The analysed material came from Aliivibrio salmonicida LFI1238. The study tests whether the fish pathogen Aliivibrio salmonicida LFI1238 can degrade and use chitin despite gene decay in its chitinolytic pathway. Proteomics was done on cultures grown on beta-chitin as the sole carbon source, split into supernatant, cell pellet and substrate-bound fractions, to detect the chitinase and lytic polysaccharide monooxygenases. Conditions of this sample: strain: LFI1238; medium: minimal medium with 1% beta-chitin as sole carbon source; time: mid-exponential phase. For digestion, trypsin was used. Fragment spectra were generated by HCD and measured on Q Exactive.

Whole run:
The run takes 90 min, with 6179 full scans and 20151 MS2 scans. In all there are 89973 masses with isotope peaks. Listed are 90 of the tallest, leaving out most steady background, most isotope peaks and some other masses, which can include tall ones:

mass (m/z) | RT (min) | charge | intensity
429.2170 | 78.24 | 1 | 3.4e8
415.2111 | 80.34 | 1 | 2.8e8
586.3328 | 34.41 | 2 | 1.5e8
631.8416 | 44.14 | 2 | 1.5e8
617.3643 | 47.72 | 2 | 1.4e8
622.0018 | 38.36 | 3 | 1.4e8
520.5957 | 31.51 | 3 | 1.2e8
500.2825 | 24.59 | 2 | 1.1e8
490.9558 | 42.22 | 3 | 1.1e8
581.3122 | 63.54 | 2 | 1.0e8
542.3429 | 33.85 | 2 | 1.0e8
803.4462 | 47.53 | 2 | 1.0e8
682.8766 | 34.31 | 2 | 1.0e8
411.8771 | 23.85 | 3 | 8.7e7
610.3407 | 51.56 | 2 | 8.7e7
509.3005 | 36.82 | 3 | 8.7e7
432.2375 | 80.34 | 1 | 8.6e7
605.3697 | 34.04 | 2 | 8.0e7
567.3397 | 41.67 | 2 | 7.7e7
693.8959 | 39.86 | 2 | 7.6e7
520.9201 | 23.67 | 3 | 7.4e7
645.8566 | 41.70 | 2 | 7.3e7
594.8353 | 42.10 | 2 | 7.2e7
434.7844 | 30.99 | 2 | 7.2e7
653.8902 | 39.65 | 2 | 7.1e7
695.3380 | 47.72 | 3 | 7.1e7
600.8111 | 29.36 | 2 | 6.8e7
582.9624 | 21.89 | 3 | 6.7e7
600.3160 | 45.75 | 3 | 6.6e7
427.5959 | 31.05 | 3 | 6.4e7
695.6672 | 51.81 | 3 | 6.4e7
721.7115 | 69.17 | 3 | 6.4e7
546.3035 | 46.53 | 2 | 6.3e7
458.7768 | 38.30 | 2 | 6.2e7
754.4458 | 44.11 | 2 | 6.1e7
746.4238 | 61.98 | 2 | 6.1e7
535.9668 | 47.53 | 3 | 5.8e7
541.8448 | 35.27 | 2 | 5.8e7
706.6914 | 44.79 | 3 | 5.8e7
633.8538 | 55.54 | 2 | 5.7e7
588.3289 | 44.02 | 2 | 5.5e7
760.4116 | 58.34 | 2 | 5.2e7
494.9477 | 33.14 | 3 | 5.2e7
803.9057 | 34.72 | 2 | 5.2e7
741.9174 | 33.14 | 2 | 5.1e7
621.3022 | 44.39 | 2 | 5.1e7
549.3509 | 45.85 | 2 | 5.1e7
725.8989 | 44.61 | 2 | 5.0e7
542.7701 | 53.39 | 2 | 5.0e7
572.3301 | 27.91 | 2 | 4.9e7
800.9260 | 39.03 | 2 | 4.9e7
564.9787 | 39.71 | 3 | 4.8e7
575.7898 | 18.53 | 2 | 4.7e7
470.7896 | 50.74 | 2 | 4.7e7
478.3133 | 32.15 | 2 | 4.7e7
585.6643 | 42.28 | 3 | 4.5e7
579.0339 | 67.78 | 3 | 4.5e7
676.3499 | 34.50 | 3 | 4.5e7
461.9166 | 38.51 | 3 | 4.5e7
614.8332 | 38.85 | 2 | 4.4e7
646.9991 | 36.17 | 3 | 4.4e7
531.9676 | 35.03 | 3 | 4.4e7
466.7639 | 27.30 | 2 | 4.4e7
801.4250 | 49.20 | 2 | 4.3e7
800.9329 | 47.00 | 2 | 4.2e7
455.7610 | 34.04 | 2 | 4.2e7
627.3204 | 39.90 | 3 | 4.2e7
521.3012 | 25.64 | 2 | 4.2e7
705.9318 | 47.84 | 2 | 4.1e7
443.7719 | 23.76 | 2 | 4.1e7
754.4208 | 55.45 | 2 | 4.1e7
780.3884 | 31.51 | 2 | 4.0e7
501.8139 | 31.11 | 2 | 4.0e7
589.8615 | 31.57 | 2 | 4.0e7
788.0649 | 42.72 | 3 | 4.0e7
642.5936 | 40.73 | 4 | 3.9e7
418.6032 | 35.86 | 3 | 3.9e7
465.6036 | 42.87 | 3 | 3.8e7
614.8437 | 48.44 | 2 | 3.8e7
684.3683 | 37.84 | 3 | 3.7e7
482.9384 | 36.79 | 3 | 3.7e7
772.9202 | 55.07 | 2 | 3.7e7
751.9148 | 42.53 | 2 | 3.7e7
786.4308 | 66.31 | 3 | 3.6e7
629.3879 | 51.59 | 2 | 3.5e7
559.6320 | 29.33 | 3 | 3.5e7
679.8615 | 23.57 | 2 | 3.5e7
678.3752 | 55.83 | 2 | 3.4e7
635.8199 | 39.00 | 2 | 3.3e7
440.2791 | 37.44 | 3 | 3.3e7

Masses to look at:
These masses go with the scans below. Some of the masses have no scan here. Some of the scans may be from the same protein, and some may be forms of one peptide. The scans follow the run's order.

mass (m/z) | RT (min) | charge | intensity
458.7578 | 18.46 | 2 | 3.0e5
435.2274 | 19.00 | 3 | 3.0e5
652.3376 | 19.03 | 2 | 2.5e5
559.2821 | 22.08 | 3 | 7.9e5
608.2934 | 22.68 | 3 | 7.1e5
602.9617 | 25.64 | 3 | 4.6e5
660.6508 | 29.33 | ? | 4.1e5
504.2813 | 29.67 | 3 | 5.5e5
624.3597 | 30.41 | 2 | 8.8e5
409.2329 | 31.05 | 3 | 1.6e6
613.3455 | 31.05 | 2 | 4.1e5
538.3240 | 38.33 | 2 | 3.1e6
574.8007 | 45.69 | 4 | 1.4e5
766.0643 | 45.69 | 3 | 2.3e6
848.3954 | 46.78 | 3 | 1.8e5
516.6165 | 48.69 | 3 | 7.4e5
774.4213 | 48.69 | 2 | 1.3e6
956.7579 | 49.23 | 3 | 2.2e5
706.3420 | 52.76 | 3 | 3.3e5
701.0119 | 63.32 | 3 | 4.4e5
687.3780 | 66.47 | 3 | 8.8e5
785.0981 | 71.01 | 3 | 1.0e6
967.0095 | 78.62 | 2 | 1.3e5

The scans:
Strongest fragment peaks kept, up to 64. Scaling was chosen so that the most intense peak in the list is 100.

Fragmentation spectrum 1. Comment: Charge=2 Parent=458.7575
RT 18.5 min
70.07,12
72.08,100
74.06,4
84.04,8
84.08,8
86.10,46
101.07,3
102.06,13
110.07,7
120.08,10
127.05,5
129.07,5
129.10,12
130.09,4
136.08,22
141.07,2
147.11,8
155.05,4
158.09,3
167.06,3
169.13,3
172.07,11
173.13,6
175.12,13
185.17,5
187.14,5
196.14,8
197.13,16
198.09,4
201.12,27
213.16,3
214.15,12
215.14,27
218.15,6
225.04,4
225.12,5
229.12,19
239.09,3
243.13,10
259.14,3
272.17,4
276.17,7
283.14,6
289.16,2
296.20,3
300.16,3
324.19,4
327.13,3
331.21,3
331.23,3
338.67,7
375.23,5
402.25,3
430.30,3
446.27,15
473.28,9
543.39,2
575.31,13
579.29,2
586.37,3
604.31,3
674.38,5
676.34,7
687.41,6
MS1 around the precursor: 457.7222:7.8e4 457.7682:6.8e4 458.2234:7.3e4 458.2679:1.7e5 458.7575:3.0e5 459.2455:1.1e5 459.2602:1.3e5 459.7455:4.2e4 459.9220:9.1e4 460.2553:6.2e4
Best match: ELVEAVTR
Conf.: 99%
Source protein: Aminotransferase (VSAL_II0078, B6EQ64)
Peak annotations:
72.08,Imm-V
74.06,Imm-T
84.04,Imm-E-H2O
86.10,Imm-L/I
102.06,a1
158.09,y1-NH3
173.13,internal-VT-CO
175.12,y1
185.17,internal-LV-CO
201.12,internal-VT
213.16,internal-LV
215.14,a2
225.12,b2-H2O
229.12,internal-VE
243.13,b2
259.14,y2-NH3
276.17,y2
300.16,internal-VEA
324.19,b3-H2O
375.23,y3
446.27,y4
575.31,y5
674.38,y6

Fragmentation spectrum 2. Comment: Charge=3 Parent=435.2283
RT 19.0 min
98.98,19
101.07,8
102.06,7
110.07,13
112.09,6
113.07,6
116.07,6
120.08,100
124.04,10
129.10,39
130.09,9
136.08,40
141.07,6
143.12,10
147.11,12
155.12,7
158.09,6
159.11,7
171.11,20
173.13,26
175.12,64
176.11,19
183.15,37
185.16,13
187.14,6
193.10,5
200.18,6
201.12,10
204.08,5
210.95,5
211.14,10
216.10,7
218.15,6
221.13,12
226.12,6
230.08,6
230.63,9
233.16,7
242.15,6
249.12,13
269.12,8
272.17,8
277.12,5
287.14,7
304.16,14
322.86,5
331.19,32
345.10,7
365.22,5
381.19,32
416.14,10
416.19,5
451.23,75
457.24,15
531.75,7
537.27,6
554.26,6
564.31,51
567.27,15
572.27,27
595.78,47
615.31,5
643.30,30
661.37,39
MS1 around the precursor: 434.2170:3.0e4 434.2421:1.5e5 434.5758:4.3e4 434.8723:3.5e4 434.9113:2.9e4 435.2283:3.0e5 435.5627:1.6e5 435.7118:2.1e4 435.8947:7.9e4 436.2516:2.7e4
Best match: KVNDDAPLFER
Conf.: 99%
Source protein: Fe/S biogenesis protein NfuA (nfuA, B6ENV8)
Peak annotations:
102.06,Imm-E
112.09,Imm-R-NH3
120.08,Imm-F
158.09,y1-NH3
175.12,y1
200.18,a2
211.14,b2-NH3
226.12,y3^2
230.08,internal-ND
249.12,internal-FE-CO
277.12,internal-FE
287.14,y2-NH3
304.16,y2
331.19,y5^2
345.10,internal-NDD
416.14,internal-NDDA
451.23,y3
457.24,b4
554.26,b5-H2O
564.31,y4
572.27,b5
615.31,a6
643.30,b6
661.37,y5

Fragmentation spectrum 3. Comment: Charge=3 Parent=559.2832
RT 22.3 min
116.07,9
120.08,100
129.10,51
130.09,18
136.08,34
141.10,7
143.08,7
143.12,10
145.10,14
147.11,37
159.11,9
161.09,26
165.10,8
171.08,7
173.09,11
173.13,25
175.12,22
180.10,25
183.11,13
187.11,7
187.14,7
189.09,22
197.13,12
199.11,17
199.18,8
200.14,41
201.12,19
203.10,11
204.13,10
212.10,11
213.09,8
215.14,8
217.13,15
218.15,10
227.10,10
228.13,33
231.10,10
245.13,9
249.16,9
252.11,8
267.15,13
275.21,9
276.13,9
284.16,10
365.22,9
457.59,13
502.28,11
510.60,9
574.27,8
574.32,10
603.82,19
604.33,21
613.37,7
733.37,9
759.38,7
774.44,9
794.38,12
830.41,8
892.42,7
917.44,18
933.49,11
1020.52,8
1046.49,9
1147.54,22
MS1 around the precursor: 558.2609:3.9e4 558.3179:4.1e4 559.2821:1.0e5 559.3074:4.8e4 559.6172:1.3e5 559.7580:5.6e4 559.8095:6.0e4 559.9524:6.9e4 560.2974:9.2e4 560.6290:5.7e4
Best match: TSINITESAQEHFAK
Conf.: 99%
Source protein: Fe/S biogenesis protein NfuA (nfuA, B6ENV8)
Peak annotations:
120.08,Imm-F
129.10,y1-H2O
130.09,y1-NH3
147.11,y1
161.09,a2
171.08,b2-H2O
183.11,y3^2
189.09,b2
200.14,y2-H2O
201.12,y2-NH3
218.15,y2
284.16,b3-H2O
365.22,y3
502.28,y4
574.27,y10^2
759.38,b7
830.41,y7
1046.49,y9
1147.54,y10

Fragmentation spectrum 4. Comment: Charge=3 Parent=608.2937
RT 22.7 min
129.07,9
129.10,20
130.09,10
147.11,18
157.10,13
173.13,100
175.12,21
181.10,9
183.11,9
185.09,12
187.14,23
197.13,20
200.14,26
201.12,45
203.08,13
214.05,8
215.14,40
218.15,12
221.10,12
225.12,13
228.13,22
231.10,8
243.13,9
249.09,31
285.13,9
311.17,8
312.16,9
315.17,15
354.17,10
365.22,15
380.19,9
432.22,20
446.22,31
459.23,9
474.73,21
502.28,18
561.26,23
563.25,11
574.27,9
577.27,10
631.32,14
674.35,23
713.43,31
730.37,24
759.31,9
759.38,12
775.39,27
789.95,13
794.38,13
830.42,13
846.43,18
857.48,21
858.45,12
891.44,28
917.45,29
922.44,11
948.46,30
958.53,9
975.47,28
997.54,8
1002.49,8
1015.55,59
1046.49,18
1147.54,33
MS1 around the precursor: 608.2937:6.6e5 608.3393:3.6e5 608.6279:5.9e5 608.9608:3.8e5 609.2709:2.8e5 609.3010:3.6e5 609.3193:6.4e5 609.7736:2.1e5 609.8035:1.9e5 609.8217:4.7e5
Relative to scan 3, this peptide measures about 147.03 Da heavier. Shared peaks include scan 3's y2, y3, y3^2, y4, y7, y9, y10 and y10^2.
Best match: M[+15.9949]TSINITESAQEHFAK
Conf.: 99%
Source protein: Fe/S biogenesis protein NfuA (nfuA, B6ENV8)
Peak annotations:
129.10,y1-H2O
130.09,y1-NH3
147.11,y1
183.11,y3^2
185.09,b2-CH4SO
200.14,y2-H2O
201.12,y2-NH3
218.15,y2
221.10,a2
249.09,b2
315.17,internal-SIN
365.22,y3
380.19,y6^2
459.23,y8^2
502.28,y4
563.25,b5
574.27,y10^2
631.32,y5
759.38,y6
830.42,y7
917.45,y8
1046.49,y9
1147.54,y10
Probably co-isolated: TVGTGSPLQISR, charge 2, m/z 608.34; its peaks: y1 175.12, y6 713.43, y8 857.48, y9 958.53, y10 1015.55

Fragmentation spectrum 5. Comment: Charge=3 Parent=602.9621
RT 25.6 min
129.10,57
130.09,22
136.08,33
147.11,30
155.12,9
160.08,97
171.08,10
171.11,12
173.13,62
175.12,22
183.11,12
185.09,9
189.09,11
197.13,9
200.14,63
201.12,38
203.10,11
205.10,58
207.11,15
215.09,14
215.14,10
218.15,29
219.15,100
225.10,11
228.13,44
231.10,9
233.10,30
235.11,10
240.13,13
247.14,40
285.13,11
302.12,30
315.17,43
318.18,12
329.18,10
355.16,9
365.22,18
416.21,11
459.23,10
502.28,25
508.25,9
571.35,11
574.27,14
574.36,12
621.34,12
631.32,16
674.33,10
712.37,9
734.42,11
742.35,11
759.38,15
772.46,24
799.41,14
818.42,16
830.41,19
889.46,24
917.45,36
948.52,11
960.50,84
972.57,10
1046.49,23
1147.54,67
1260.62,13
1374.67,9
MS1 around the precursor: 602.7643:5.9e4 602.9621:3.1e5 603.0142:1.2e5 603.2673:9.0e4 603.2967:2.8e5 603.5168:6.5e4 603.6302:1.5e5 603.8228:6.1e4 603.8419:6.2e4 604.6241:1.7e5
Relative to scan 4, this peptide measures about 15.99 Da lighter. The peaks in common include that scan's y5, y6, y7, y8, y8^2, y9, y10 and y10^2. Moved by the same mass: that scan's b2 to 233.10.
Best match: MTSINITESAQEHFAK
Conf.: 99%
Source protein: Fe/S biogenesis protein NfuA (nfuA, B6ENV8)
Peak annotations:
129.10,y1-H2O
130.09,y1-NH3
147.11,y1
183.11,y3^2
200.14,y2-H2O
201.12,y2-NH3
205.10,a2
215.09,b2-H2O
218.15,y2
233.10,b2
302.12,b3-H2O
315.17,internal-SIN
329.18,internal-NIT
365.22,y3
416.21,internal-TSIN
459.23,y8^2
502.28,y4
574.27,y10^2
631.32,y5
742.35,y6-NH3
759.38,y6
830.41,y7
917.45,y8
1046.49,y9
1147.54,y10
1260.62,y11
1374.67,y12
Probably co-isolated: FVAADEAATLAK, charge 2, m/z 603.82; its peaks: b2 247.14, b3 318.18, y6 574.36, y8 818.42, y9 889.46, y10 960.50

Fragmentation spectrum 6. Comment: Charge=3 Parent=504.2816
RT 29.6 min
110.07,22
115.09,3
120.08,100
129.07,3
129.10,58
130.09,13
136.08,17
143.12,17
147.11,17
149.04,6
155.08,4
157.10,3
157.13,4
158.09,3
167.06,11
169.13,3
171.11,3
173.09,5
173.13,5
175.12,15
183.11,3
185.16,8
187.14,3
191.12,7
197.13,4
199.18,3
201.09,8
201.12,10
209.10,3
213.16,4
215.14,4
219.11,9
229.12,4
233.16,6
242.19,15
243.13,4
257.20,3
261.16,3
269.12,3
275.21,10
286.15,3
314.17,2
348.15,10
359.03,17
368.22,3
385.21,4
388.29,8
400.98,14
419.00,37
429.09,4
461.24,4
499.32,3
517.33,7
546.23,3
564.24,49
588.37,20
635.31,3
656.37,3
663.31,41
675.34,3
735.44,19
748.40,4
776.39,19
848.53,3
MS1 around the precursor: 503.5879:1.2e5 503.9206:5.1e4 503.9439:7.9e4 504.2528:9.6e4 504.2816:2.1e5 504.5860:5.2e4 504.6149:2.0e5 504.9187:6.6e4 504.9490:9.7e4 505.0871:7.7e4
Best match: ERYDVLFAELKK
Conf.: 99%
Source protein: Aminotransferase (VSAL_II0078, B6EQ64)
Peak annotations:
120.08,Imm-F
129.10,y1-H2O
130.09,y1-NH3
136.08,Imm-Y
147.11,y1
173.09,internal-AE-CO
185.16,internal-VL-CO
191.12,internal-FA-CO
201.09,internal-AE
213.16,internal-VL
215.14,internal-EL-CO
219.11,internal-FA
233.16,internal-LF-CO
242.19,internal-LK
243.13,internal-EL
257.20,y2-H2O
261.16,internal-LF
269.12,b2-NH3
275.21,y2
286.15,b2
314.17,internal-AEL
348.15,internal-FAE
368.22,y6^2
388.29,y3
461.24,internal-LFAE
499.32,y4-H2O
517.33,y4
546.23,b4-H2O
564.24,b4
588.37,y5
663.31,b5
735.44,y6
748.40,a6
776.39,b6
848.53,y7

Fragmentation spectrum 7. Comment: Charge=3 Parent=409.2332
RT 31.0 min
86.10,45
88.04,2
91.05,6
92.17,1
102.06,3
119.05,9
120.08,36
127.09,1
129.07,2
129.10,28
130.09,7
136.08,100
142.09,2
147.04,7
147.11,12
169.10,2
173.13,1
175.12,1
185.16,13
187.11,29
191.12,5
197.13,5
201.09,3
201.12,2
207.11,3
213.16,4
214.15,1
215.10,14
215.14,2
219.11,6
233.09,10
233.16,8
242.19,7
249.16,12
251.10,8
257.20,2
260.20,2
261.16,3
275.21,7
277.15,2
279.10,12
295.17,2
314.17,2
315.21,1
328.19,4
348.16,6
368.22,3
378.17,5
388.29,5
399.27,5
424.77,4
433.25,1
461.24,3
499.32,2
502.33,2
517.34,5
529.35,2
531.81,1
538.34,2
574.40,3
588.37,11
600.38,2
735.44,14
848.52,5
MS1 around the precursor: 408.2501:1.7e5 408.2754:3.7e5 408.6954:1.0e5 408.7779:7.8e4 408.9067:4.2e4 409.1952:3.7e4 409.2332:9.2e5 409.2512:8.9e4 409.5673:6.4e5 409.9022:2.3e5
Against scan 6, the neutral mass is about 285.15 Da lighter. The peaks in common include that scan's y1, y2, y3, y4, y5, y6, y6^2 and y7. Moved by the same mass: that scan's b4 to 279.10 (b2 here), b5 to 378.17 (b3 here).
Best match: YDVLFAELKK
Conf.: 99%
Source protein: Aminotransferase (VSAL_II0078, B6EQ64)
Peak annotations:
86.10,Imm-L/I
88.04,Imm-D
102.06,Imm-E
120.08,Imm-F
129.10,y1-H2O
130.09,y1-NH3
136.08,Imm-Y
147.11,y1
185.16,internal-VL-CO
187.11,internal-DV-CO
191.12,internal-FA-CO
201.09,internal-AE
213.16,internal-VL
215.10,internal-DV
219.11,internal-FA
233.16,internal-LF-CO
242.19,internal-LK
251.10,a2
257.20,y2-H2O
261.16,internal-LF
275.21,y2
279.10,b2
314.17,internal-AEL
328.19,internal-DVL
348.16,internal-FAE
368.22,y6^2
378.17,b3
388.29,y3
424.77,y7^2
461.24,internal-LFAE
499.32,y4-H2O
517.34,y4
531.81,y9^2
588.37,y5
735.44,y6
848.52,y7

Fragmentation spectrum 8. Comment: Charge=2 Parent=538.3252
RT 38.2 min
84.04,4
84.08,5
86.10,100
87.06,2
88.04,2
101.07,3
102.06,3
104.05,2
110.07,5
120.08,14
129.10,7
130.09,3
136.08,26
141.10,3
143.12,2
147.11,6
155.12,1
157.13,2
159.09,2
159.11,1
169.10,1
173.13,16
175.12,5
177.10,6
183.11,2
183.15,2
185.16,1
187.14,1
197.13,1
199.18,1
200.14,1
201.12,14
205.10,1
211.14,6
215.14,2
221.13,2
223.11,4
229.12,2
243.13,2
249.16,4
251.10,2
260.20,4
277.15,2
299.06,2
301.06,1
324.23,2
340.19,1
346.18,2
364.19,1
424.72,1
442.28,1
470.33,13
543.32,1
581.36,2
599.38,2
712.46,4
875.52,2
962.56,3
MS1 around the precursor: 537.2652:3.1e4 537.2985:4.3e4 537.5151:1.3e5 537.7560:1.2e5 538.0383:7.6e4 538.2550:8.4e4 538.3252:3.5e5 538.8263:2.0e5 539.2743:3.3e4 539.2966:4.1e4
Best match: ISYLEPLIK
Conf.: 99%
Source protein: Aminotransferase (VSAL_II0078, B6EQ64)
Peak annotations:
84.04,Imm-E-H2O
84.08,Imm-K-NH3
86.10,Imm-L/I
102.06,Imm-E
129.10,y1-H2O
130.09,y1-NH3
136.08,Imm-Y
147.11,y1
173.13,a2
183.11,b2-H2O
183.15,internal-PL-CO
201.12,b2
211.14,internal-PL
215.14,internal-LE-CO
223.11,internal-SY-CO
243.13,internal-LE
249.16,internal-YL-CO
251.10,internal-SY
260.20,y2
277.15,internal-YL
324.23,internal-PLI
340.19,internal-LEP
346.18,b3-H2O
364.19,b3
470.33,y4
581.36,y5-H2O
599.38,y5
712.46,y6
875.52,y7
962.56,y8

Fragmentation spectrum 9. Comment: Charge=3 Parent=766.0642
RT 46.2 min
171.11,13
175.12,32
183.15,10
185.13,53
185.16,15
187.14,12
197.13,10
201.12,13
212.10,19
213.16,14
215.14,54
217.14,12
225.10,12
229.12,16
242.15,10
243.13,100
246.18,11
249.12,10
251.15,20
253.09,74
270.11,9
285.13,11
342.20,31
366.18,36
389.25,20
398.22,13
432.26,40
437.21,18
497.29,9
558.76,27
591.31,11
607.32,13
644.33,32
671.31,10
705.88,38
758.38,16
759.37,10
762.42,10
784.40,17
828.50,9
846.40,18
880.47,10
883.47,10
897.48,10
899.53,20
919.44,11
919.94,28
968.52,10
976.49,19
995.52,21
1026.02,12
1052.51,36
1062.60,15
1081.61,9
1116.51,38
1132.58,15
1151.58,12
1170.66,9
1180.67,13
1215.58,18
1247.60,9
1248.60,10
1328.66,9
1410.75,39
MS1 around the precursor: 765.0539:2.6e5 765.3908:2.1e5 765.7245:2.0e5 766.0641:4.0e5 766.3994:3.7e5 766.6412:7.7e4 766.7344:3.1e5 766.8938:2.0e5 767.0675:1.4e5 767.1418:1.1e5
Best match: ALLDTAVFHIVPNM[+15.9949]NPDGSIR
Conf.: 90%
Source protein: Zinc carboxypeptidase (VSAL_II0079, B6EQ65)
Peak annotations:
175.12,y1
185.13,b2
270.11,internal-PDG
342.20,internal-LLD
398.22,internal-FHI
432.26,y4
497.29,internal-VFHI
558.76,y10^2
644.33,y6
758.38,y7
968.52,b9
1052.51,y10-CH4SO
1081.61,b10
1116.51,y10
1151.58,y11-CH4SO
1180.67,b11
1215.58,y11
1328.66,y12

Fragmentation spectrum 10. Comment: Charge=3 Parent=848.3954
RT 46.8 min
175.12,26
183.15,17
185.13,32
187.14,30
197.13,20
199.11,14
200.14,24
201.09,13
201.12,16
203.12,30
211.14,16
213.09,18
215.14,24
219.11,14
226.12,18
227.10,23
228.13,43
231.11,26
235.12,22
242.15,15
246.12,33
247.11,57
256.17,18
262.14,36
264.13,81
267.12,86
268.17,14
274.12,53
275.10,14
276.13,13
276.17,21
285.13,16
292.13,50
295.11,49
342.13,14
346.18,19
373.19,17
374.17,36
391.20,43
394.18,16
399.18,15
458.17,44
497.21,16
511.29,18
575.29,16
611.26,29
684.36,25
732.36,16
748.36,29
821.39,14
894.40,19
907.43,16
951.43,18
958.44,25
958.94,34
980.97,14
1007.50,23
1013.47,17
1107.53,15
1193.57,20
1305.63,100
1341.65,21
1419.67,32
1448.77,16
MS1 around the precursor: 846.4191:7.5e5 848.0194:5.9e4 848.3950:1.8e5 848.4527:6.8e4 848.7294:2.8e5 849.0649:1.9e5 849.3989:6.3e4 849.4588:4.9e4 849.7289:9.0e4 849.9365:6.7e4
Best match: M[+15.9949]FYAVPDFHNPTGVC[+57.0215]WSLETR
Conf.: 90%
Source protein: Aminotransferase (VSAL_II0078, B6EQ64)
Peak annotations:
175.12,y1
231.11,b2-CH4SO
267.12,a2
268.17,internal-AVP
276.17,y2
295.11,b2
394.18,b3-CH4SO
399.18,internal-FHN
458.17,b3
497.21,internal-PDFH
611.26,b10-NH3^2
951.43,y7
958.44,y16^2
958.94,y16^2 M+1
1107.53,y9
1305.63,y11
1419.67,y12

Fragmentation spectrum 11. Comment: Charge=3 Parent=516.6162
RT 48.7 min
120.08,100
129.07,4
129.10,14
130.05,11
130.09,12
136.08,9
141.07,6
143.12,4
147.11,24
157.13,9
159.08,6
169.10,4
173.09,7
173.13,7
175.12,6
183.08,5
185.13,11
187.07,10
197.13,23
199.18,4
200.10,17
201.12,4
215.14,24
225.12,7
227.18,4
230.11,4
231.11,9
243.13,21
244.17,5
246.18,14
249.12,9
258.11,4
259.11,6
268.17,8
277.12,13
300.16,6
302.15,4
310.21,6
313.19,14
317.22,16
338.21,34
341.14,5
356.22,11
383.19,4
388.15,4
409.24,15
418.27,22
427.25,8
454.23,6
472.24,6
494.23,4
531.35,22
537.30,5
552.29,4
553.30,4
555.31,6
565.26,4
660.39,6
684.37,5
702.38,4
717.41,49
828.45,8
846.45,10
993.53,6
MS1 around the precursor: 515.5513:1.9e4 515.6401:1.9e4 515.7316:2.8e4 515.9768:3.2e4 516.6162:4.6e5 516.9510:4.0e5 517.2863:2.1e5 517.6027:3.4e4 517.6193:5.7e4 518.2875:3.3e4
Best match: ELLAQFEGELTAVK
Conf.: 99%
Source protein: Fe/S biogenesis protein NfuA (nfuA, B6ENV8)
Peak annotations:
120.08,Imm-F
129.10,y1-H2O
130.09,y1-NH3
147.11,y1
157.13,internal-LA-CO
159.08,internal-EG-CO
173.09,internal-TA
185.13,internal-LA
187.07,internal-EG
199.18,internal-LL-CO
200.10,internal-AQ
201.12,y4-NH3^2
215.14,a2
225.12,b2-H2O
227.18,internal-LL
243.13,b2
246.18,y2
249.12,internal-FE-CO
259.11,internal-FE-H2O
277.12,internal-FE
300.16,internal-GEL
313.19,internal-LAQ
317.22,y3
338.21,b3-H2O
356.22,b3
409.24,b4-H2O
418.27,y4
427.25,b4
531.35,y5
537.30,b5-H2O
552.29,y10-H2O^2
555.31,b5
660.39,y6
684.37,b6-H2O
702.38,b6
717.41,y7
828.45,y8-H2O
846.45,y8
993.53,y9

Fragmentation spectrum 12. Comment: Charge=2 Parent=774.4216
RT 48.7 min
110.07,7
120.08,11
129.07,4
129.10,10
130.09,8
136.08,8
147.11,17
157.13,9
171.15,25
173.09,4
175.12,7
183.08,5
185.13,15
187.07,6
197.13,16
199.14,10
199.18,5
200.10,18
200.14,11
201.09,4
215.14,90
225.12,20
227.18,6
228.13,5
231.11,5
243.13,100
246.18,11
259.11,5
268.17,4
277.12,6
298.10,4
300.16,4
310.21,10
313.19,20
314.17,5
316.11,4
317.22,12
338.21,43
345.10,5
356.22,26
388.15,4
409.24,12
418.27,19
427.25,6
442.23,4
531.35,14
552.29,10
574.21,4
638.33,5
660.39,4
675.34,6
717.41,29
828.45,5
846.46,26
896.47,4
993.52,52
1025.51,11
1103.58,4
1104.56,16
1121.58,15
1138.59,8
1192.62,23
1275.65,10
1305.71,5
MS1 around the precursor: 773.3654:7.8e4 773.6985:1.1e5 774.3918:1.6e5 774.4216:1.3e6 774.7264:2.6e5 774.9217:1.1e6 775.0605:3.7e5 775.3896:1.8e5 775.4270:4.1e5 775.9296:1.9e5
Same neutral mass as scan 11, in a different charge state and at about the same time. Shared peaks include scan 11's y2, y3, y4, y5, y6, y7, y8 and y9.
Best match: ELLAQFEGELTAVK
Conf.: 99%
Source protein: Fe/S biogenesis protein NfuA (nfuA, B6ENV8)
Peak annotations:
120.08,Imm-F
129.10,y1-H2O
130.09,y1-NH3
147.11,y1
157.13,internal-LA-CO
173.09,internal-TA
185.13,internal-LA
187.07,internal-EG
199.18,internal-LL-CO
200.10,internal-AQ
215.14,a2
225.12,b2-H2O
227.18,internal-LL
243.13,b2
246.18,y2
259.11,internal-FE-H2O
277.12,internal-FE
298.10,internal-EGE-H2O
300.16,internal-GEL
316.11,internal-EGE
317.22,y3
338.21,b3-H2O
356.22,b3
409.24,b4-H2O
418.27,y4
427.25,b4
531.35,y5
552.29,y10-H2O^2
660.39,y6
717.41,y7
828.45,y8-H2O
846.46,y8
993.52,y9
1103.58,y10-H2O
1104.56,y10-NH3
1121.58,y10
1192.62,y11
1305.71,y12
Probably co-isolated: VVNIDNDYIHIEC[+57.0215]TSLLFR, charge 3, m/z 774.39; its peaks: y1 175.12, b2 199.14, b3 313.19, y7 896.47, y8 1025.51, y9 1138.59, y10 1275.65

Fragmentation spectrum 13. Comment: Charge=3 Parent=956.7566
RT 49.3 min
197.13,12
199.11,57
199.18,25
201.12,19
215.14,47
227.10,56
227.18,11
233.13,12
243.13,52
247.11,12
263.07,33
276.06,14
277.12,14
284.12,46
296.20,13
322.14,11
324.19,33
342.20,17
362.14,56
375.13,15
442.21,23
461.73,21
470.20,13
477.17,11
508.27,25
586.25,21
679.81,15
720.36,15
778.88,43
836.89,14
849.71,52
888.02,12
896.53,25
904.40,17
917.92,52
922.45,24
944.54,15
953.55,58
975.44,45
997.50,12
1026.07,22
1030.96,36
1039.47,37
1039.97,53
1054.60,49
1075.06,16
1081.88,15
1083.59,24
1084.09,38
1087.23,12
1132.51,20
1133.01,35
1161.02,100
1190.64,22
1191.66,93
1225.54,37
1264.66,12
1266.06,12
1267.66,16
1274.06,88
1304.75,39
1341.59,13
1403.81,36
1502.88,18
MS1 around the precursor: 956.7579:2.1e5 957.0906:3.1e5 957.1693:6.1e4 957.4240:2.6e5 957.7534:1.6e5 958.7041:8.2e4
Best match: SAYPEGWQDYDVVASYDREEWFR
Conf.: 99%
Source protein: Zinc carboxypeptidase (VSAL_II0079, B6EQ65)
Peak annotations:
284.12,internal-PEG
322.14,b3
461.73,y6^2
470.20,internal-PEGW
508.27,y3
679.81,y10^2
778.88,y12^2
849.71,y20^3
917.92,y14^2
922.45,y6
975.44,y15^2
1030.96,y16-NH3^2
1039.47,y16^2
1039.97,y16^2 M+1
1132.51,y17^2
1133.01,y17^2 M+1
1161.02,y18^2
1225.54,y19^2
1341.59,y10-NH3

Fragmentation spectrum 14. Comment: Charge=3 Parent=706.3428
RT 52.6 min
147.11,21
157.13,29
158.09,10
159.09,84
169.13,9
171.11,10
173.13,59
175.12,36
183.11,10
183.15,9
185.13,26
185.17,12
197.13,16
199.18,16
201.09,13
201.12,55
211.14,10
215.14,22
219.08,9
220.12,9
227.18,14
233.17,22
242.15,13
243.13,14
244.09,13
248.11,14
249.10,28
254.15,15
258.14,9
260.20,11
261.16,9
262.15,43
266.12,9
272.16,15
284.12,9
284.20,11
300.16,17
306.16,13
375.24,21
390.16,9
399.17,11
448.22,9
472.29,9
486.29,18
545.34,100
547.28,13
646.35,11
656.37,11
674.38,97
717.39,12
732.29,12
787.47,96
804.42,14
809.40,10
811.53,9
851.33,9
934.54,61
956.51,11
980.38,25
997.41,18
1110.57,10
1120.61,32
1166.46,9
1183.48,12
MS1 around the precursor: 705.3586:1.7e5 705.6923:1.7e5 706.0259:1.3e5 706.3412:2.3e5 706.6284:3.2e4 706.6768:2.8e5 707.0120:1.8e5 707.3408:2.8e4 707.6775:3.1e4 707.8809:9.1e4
Best match: QHPGETM[+15.9949]AEWFIEGLLSR
Conf.: 99%
Source protein: Zinc carboxypeptidase (VSAL_II0079, B6EQ65)
Peak annotations:
158.09,y1-NH3
159.09,Imm-W
171.11,internal-GL
173.13,internal-LS-CO
175.12,y1
183.11,internal-LS-H2O
199.18,internal-LL-CO
201.09,internal-AE
201.12,internal-LS
215.14,internal-IE-CO
219.08,internal-M[+15.9949]A
227.18,internal-LL
233.17,internal-FI-CO
243.13,internal-IE
248.11,b2-H2O
249.10,b2-NH3
261.16,internal-FI
262.15,y2
266.12,b2
284.12,internal-PGE
284.20,internal-GLL
300.16,internal-IEG
375.24,y3
390.16,b7-H2O^2
399.17,b7^2
545.34,y5
656.37,y6-H2O
674.38,y6
787.47,y7
851.33,b8-NH3
934.54,y8
980.38,b9-NH3
997.41,b9
1120.61,y9
1166.46,b10-NH3
1183.48,b10

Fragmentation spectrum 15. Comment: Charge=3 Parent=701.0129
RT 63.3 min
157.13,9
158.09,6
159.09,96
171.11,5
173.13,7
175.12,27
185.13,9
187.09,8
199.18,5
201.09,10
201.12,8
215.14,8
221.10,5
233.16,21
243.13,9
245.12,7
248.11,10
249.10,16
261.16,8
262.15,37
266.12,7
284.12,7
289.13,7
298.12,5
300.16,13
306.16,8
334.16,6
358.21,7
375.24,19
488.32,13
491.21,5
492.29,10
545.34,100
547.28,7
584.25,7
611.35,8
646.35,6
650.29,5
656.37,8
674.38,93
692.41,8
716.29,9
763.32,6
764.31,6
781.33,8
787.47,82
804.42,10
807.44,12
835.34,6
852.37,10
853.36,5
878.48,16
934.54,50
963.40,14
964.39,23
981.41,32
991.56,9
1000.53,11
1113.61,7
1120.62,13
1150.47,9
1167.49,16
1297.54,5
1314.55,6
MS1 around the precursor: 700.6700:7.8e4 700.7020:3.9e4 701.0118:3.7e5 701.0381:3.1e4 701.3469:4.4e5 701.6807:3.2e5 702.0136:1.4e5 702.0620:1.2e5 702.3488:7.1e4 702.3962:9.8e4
Against scan 14, the neutral mass is about 15.99 Da lighter. Recurring here: that scan's y1, y2, y3, y5, y6, y7, y8 and y9. Moved by the same mass: scan 14's b9 to 981.41, b10 to 1167.49.
Best match: QHPGETMAEWFIEGLLSR
Conf.: 99%
Source protein: Zinc carboxypeptidase (VSAL_II0079, B6EQ65)
Peak annotations:
158.09,y1-NH3
159.09,Imm-W
171.11,internal-GL
173.13,internal-LS-CO
175.12,y1
201.09,internal-AE
201.12,internal-LS
215.14,internal-IE-CO
233.16,internal-FI-CO
243.13,internal-IE
245.12,y2-NH3
248.11,b2-H2O
249.10,b2-NH3
261.16,internal-FI
262.15,y2
266.12,b2
284.12,internal-PGE
300.16,internal-IEG
306.16,internal-WF-CO
334.16,internal-WF
358.21,y3-NH3
375.24,y3
488.32,y4
491.21,b9^2
545.34,y5
584.25,b10^2
650.29,b6
656.37,y6-H2O
674.38,y6
763.32,b7-H2O
764.31,b7-NH3
781.33,b7
787.47,y7
835.34,b8-NH3
852.37,b8
934.54,y8
963.40,b9-H2O
964.39,b9-NH3
981.41,b9
1120.62,y9
1150.47,b10-NH3
1167.49,b10
1297.54,b11-NH3
1314.55,b11

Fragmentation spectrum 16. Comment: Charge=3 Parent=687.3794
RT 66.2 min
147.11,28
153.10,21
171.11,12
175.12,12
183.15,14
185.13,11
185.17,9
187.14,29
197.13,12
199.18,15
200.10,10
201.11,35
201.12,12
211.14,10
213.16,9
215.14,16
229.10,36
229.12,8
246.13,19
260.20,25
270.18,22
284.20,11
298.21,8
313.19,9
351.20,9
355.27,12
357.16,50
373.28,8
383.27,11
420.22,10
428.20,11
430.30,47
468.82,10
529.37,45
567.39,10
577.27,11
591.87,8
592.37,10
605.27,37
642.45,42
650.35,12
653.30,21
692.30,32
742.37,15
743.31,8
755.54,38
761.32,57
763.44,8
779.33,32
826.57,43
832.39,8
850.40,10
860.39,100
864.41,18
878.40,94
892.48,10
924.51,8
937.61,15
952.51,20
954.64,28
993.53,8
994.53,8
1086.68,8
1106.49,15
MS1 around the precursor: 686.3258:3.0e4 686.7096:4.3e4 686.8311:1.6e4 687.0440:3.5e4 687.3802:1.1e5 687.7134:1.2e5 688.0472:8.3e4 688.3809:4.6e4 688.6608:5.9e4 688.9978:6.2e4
Best match: [-17.0265]-QGADLHSSVPMQALLVGLLK
Conf.: 99%
Source protein: Aminotransferase (VSAL_II0078, B6EQ64)
Peak annotations:
147.11,y1
171.11,internal-GL
185.13,internal-AL
185.17,internal-LV-CO
187.14,y3^2
197.13,internal-VP
200.10,internal-QA
201.11,internal-PM-CO
201.12,internal-DL-CO
213.16,internal-LV
229.10,internal-PM
229.12,internal-DL
260.20,y2
270.18,internal-LVG
284.20,internal-GLL
298.21,internal-ALL
313.19,internal-QAL
355.27,y3-H2O
357.16,internal-PMQ
373.28,y3
383.27,internal-LLVG
428.20,internal-PMQA
430.30,y4
529.37,y5
577.27,a6
591.87,y11^2
592.37,y11^2 M+1
605.27,b6
642.45,y6
653.30,b13^2
692.30,b7
755.54,y7
761.32,b8-H2O
779.33,b8
826.57,y8
850.40,a9
860.39,b9-H2O
878.40,b9
937.61,y9-NH3
954.64,y9
1106.49,b11
Probably co-isolated: EDDRLLPIITELGELGFK, charge 3, m/z 686.71; its peaks: y3 351.20, y6 650.35, b6 742.37, y7 763.44, y8 892.48, b8 952.51, y9 993.53

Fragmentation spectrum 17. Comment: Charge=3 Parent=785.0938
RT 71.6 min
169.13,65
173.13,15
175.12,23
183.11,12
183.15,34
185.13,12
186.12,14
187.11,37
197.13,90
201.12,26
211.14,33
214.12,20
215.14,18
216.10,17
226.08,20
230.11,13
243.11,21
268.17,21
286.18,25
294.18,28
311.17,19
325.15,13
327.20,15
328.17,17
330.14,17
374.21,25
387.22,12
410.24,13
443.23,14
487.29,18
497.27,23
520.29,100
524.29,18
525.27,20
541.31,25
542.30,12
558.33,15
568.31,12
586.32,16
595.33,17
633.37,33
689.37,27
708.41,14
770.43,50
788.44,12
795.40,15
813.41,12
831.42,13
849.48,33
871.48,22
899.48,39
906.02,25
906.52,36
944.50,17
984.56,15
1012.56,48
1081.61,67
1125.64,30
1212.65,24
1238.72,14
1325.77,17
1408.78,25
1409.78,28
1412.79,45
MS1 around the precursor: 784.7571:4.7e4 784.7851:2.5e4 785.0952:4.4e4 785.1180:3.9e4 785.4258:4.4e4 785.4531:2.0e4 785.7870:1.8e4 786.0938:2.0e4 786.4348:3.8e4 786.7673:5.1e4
Best match: unassigned
Part of the spectrum fits: SVVTQASSAIPVMPLYIAMVFK, charge 3, m/z 784.76; its peaks: b2 187.11, b3 286.18, y2 294.18, b4 387.22, y4 524.29, b6 586.32, y5 595.33, y6 708.41, b9 831.42, y7 871.48, b10 944.50, y8 984.56, y9 1081.61, y10 1212.65, y12 1408.78

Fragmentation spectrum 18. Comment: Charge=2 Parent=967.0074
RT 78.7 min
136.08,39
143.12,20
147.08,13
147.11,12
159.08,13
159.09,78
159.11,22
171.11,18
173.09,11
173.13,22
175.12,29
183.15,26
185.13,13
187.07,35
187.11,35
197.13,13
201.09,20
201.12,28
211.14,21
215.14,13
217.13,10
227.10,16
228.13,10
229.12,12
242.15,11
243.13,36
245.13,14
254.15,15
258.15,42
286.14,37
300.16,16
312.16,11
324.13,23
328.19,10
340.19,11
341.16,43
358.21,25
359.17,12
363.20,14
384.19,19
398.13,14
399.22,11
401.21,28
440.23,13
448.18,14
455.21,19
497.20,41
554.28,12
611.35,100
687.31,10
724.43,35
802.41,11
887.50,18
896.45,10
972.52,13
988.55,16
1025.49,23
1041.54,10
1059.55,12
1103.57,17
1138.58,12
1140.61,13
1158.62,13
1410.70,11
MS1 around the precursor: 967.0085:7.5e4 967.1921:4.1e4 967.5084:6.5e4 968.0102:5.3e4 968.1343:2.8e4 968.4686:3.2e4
Best match: SVAFGQDVLAAVWATVGEL
Conf.: 60%
Source protein: Zinc carboxypeptidase (VSAL_II0079, B6EQ65), if the peptide is right
Peak annotations:
159.09,Imm-W
159.11,a2
187.11,b2
242.15,internal-AAV
243.13,y2-H2O
258.15,b3
286.14,internal-VGE
300.16,y3-H2O
328.19,internal-DVL
341.16,internal-WAT-H2O
359.17,internal-WAT
399.22,y4-H2O
448.18,internal-FGQD
687.31,b7-H2O
1041.54,b11-H2O
1059.55,b11
1140.61,b12-H2O
1158.62,b12

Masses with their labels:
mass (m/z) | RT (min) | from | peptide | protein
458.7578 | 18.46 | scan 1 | ELVEAVTR | Aminotransferase (B6EQ64)
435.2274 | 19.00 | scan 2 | KVNDDAPLFER | nfuA
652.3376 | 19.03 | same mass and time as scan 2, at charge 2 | KVNDDAPLFER | nfuA
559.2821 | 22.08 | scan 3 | TSINITESAQEHFAK | nfuA
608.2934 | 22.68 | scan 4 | M[+15.9949]TSINITESAQEHFAK | nfuA
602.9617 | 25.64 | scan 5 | MTSINITESAQEHFAK | nfuA
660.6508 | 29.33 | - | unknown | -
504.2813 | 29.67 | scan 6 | ERYDVLFAELKK | Aminotransferase (B6EQ64)
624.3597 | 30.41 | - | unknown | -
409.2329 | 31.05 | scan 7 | YDVLFAELKK | Aminotransferase (B6EQ64)
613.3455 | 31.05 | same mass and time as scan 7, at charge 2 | YDVLFAELKK | Aminotransferase (B6EQ64)
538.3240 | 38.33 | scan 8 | ISYLEPLIK | Aminotransferase (B6EQ64)
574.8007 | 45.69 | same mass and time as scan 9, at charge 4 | ALLDTAVFHIVPNM[+15.9949]NPDGSIR | Zinc carboxypeptidase (B6EQ65)
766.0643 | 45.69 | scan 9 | ALLDTAVFHIVPNM[+15.9949]NPDGSIR | Zinc carboxypeptidase (B6EQ65)
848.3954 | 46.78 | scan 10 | M[+15.9949]FYAVPDFHNPTGVC[+57.0215]WSLETR | Aminotransferase (B6EQ64)
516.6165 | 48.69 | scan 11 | ELLAQFEGELTAVK | nfuA
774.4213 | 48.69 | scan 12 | ELLAQFEGELTAVK | nfuA
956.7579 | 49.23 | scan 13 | SAYPEGWQDYDVVASYDREEWFR | Zinc carboxypeptidase (B6EQ65)
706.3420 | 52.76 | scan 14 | QHPGETM[+15.9949]AEWFIEGLLSR | Zinc carboxypeptidase (B6EQ65)
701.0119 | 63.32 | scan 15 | QHPGETMAEWFIEGLLSR | Zinc carboxypeptidase (B6EQ65)
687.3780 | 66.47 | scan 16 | [-17.0265]-QGADLHSSVPMQALLVGLLK | Aminotransferase (B6EQ64)
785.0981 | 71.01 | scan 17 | unknown | -
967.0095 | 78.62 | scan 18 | SVAFGQDVLAAVWATVGEL (uncertain) | Zinc carboxypeptidase (B6EQ65), if the peptide is right

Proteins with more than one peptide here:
- Scans 1, 6, 7, 8, 10 and 16: 6 peptides of Aminotransferase (VSAL_II0078, B6EQ64). These scans cover residues 157-177, 241-249, 252-271, 288-299 and 367-374 of its 384 residues.
- Scans 2, 3, 4, 5, 11 and 12: 4 peptides of Fe/S biogenesis protein NfuA (nfuA, B6ENV8). These scans cover residues 1-16, 102-112 and 168-181 of its 194 residues.
- Scans 9, 13, 14 and 15: 3 peptides of Zinc carboxypeptidase (VSAL_II0079, B6EQ65). These scans cover residues 61-83, 165-182 and 193-213 of its 374 residues. Scan 18 may belong here too.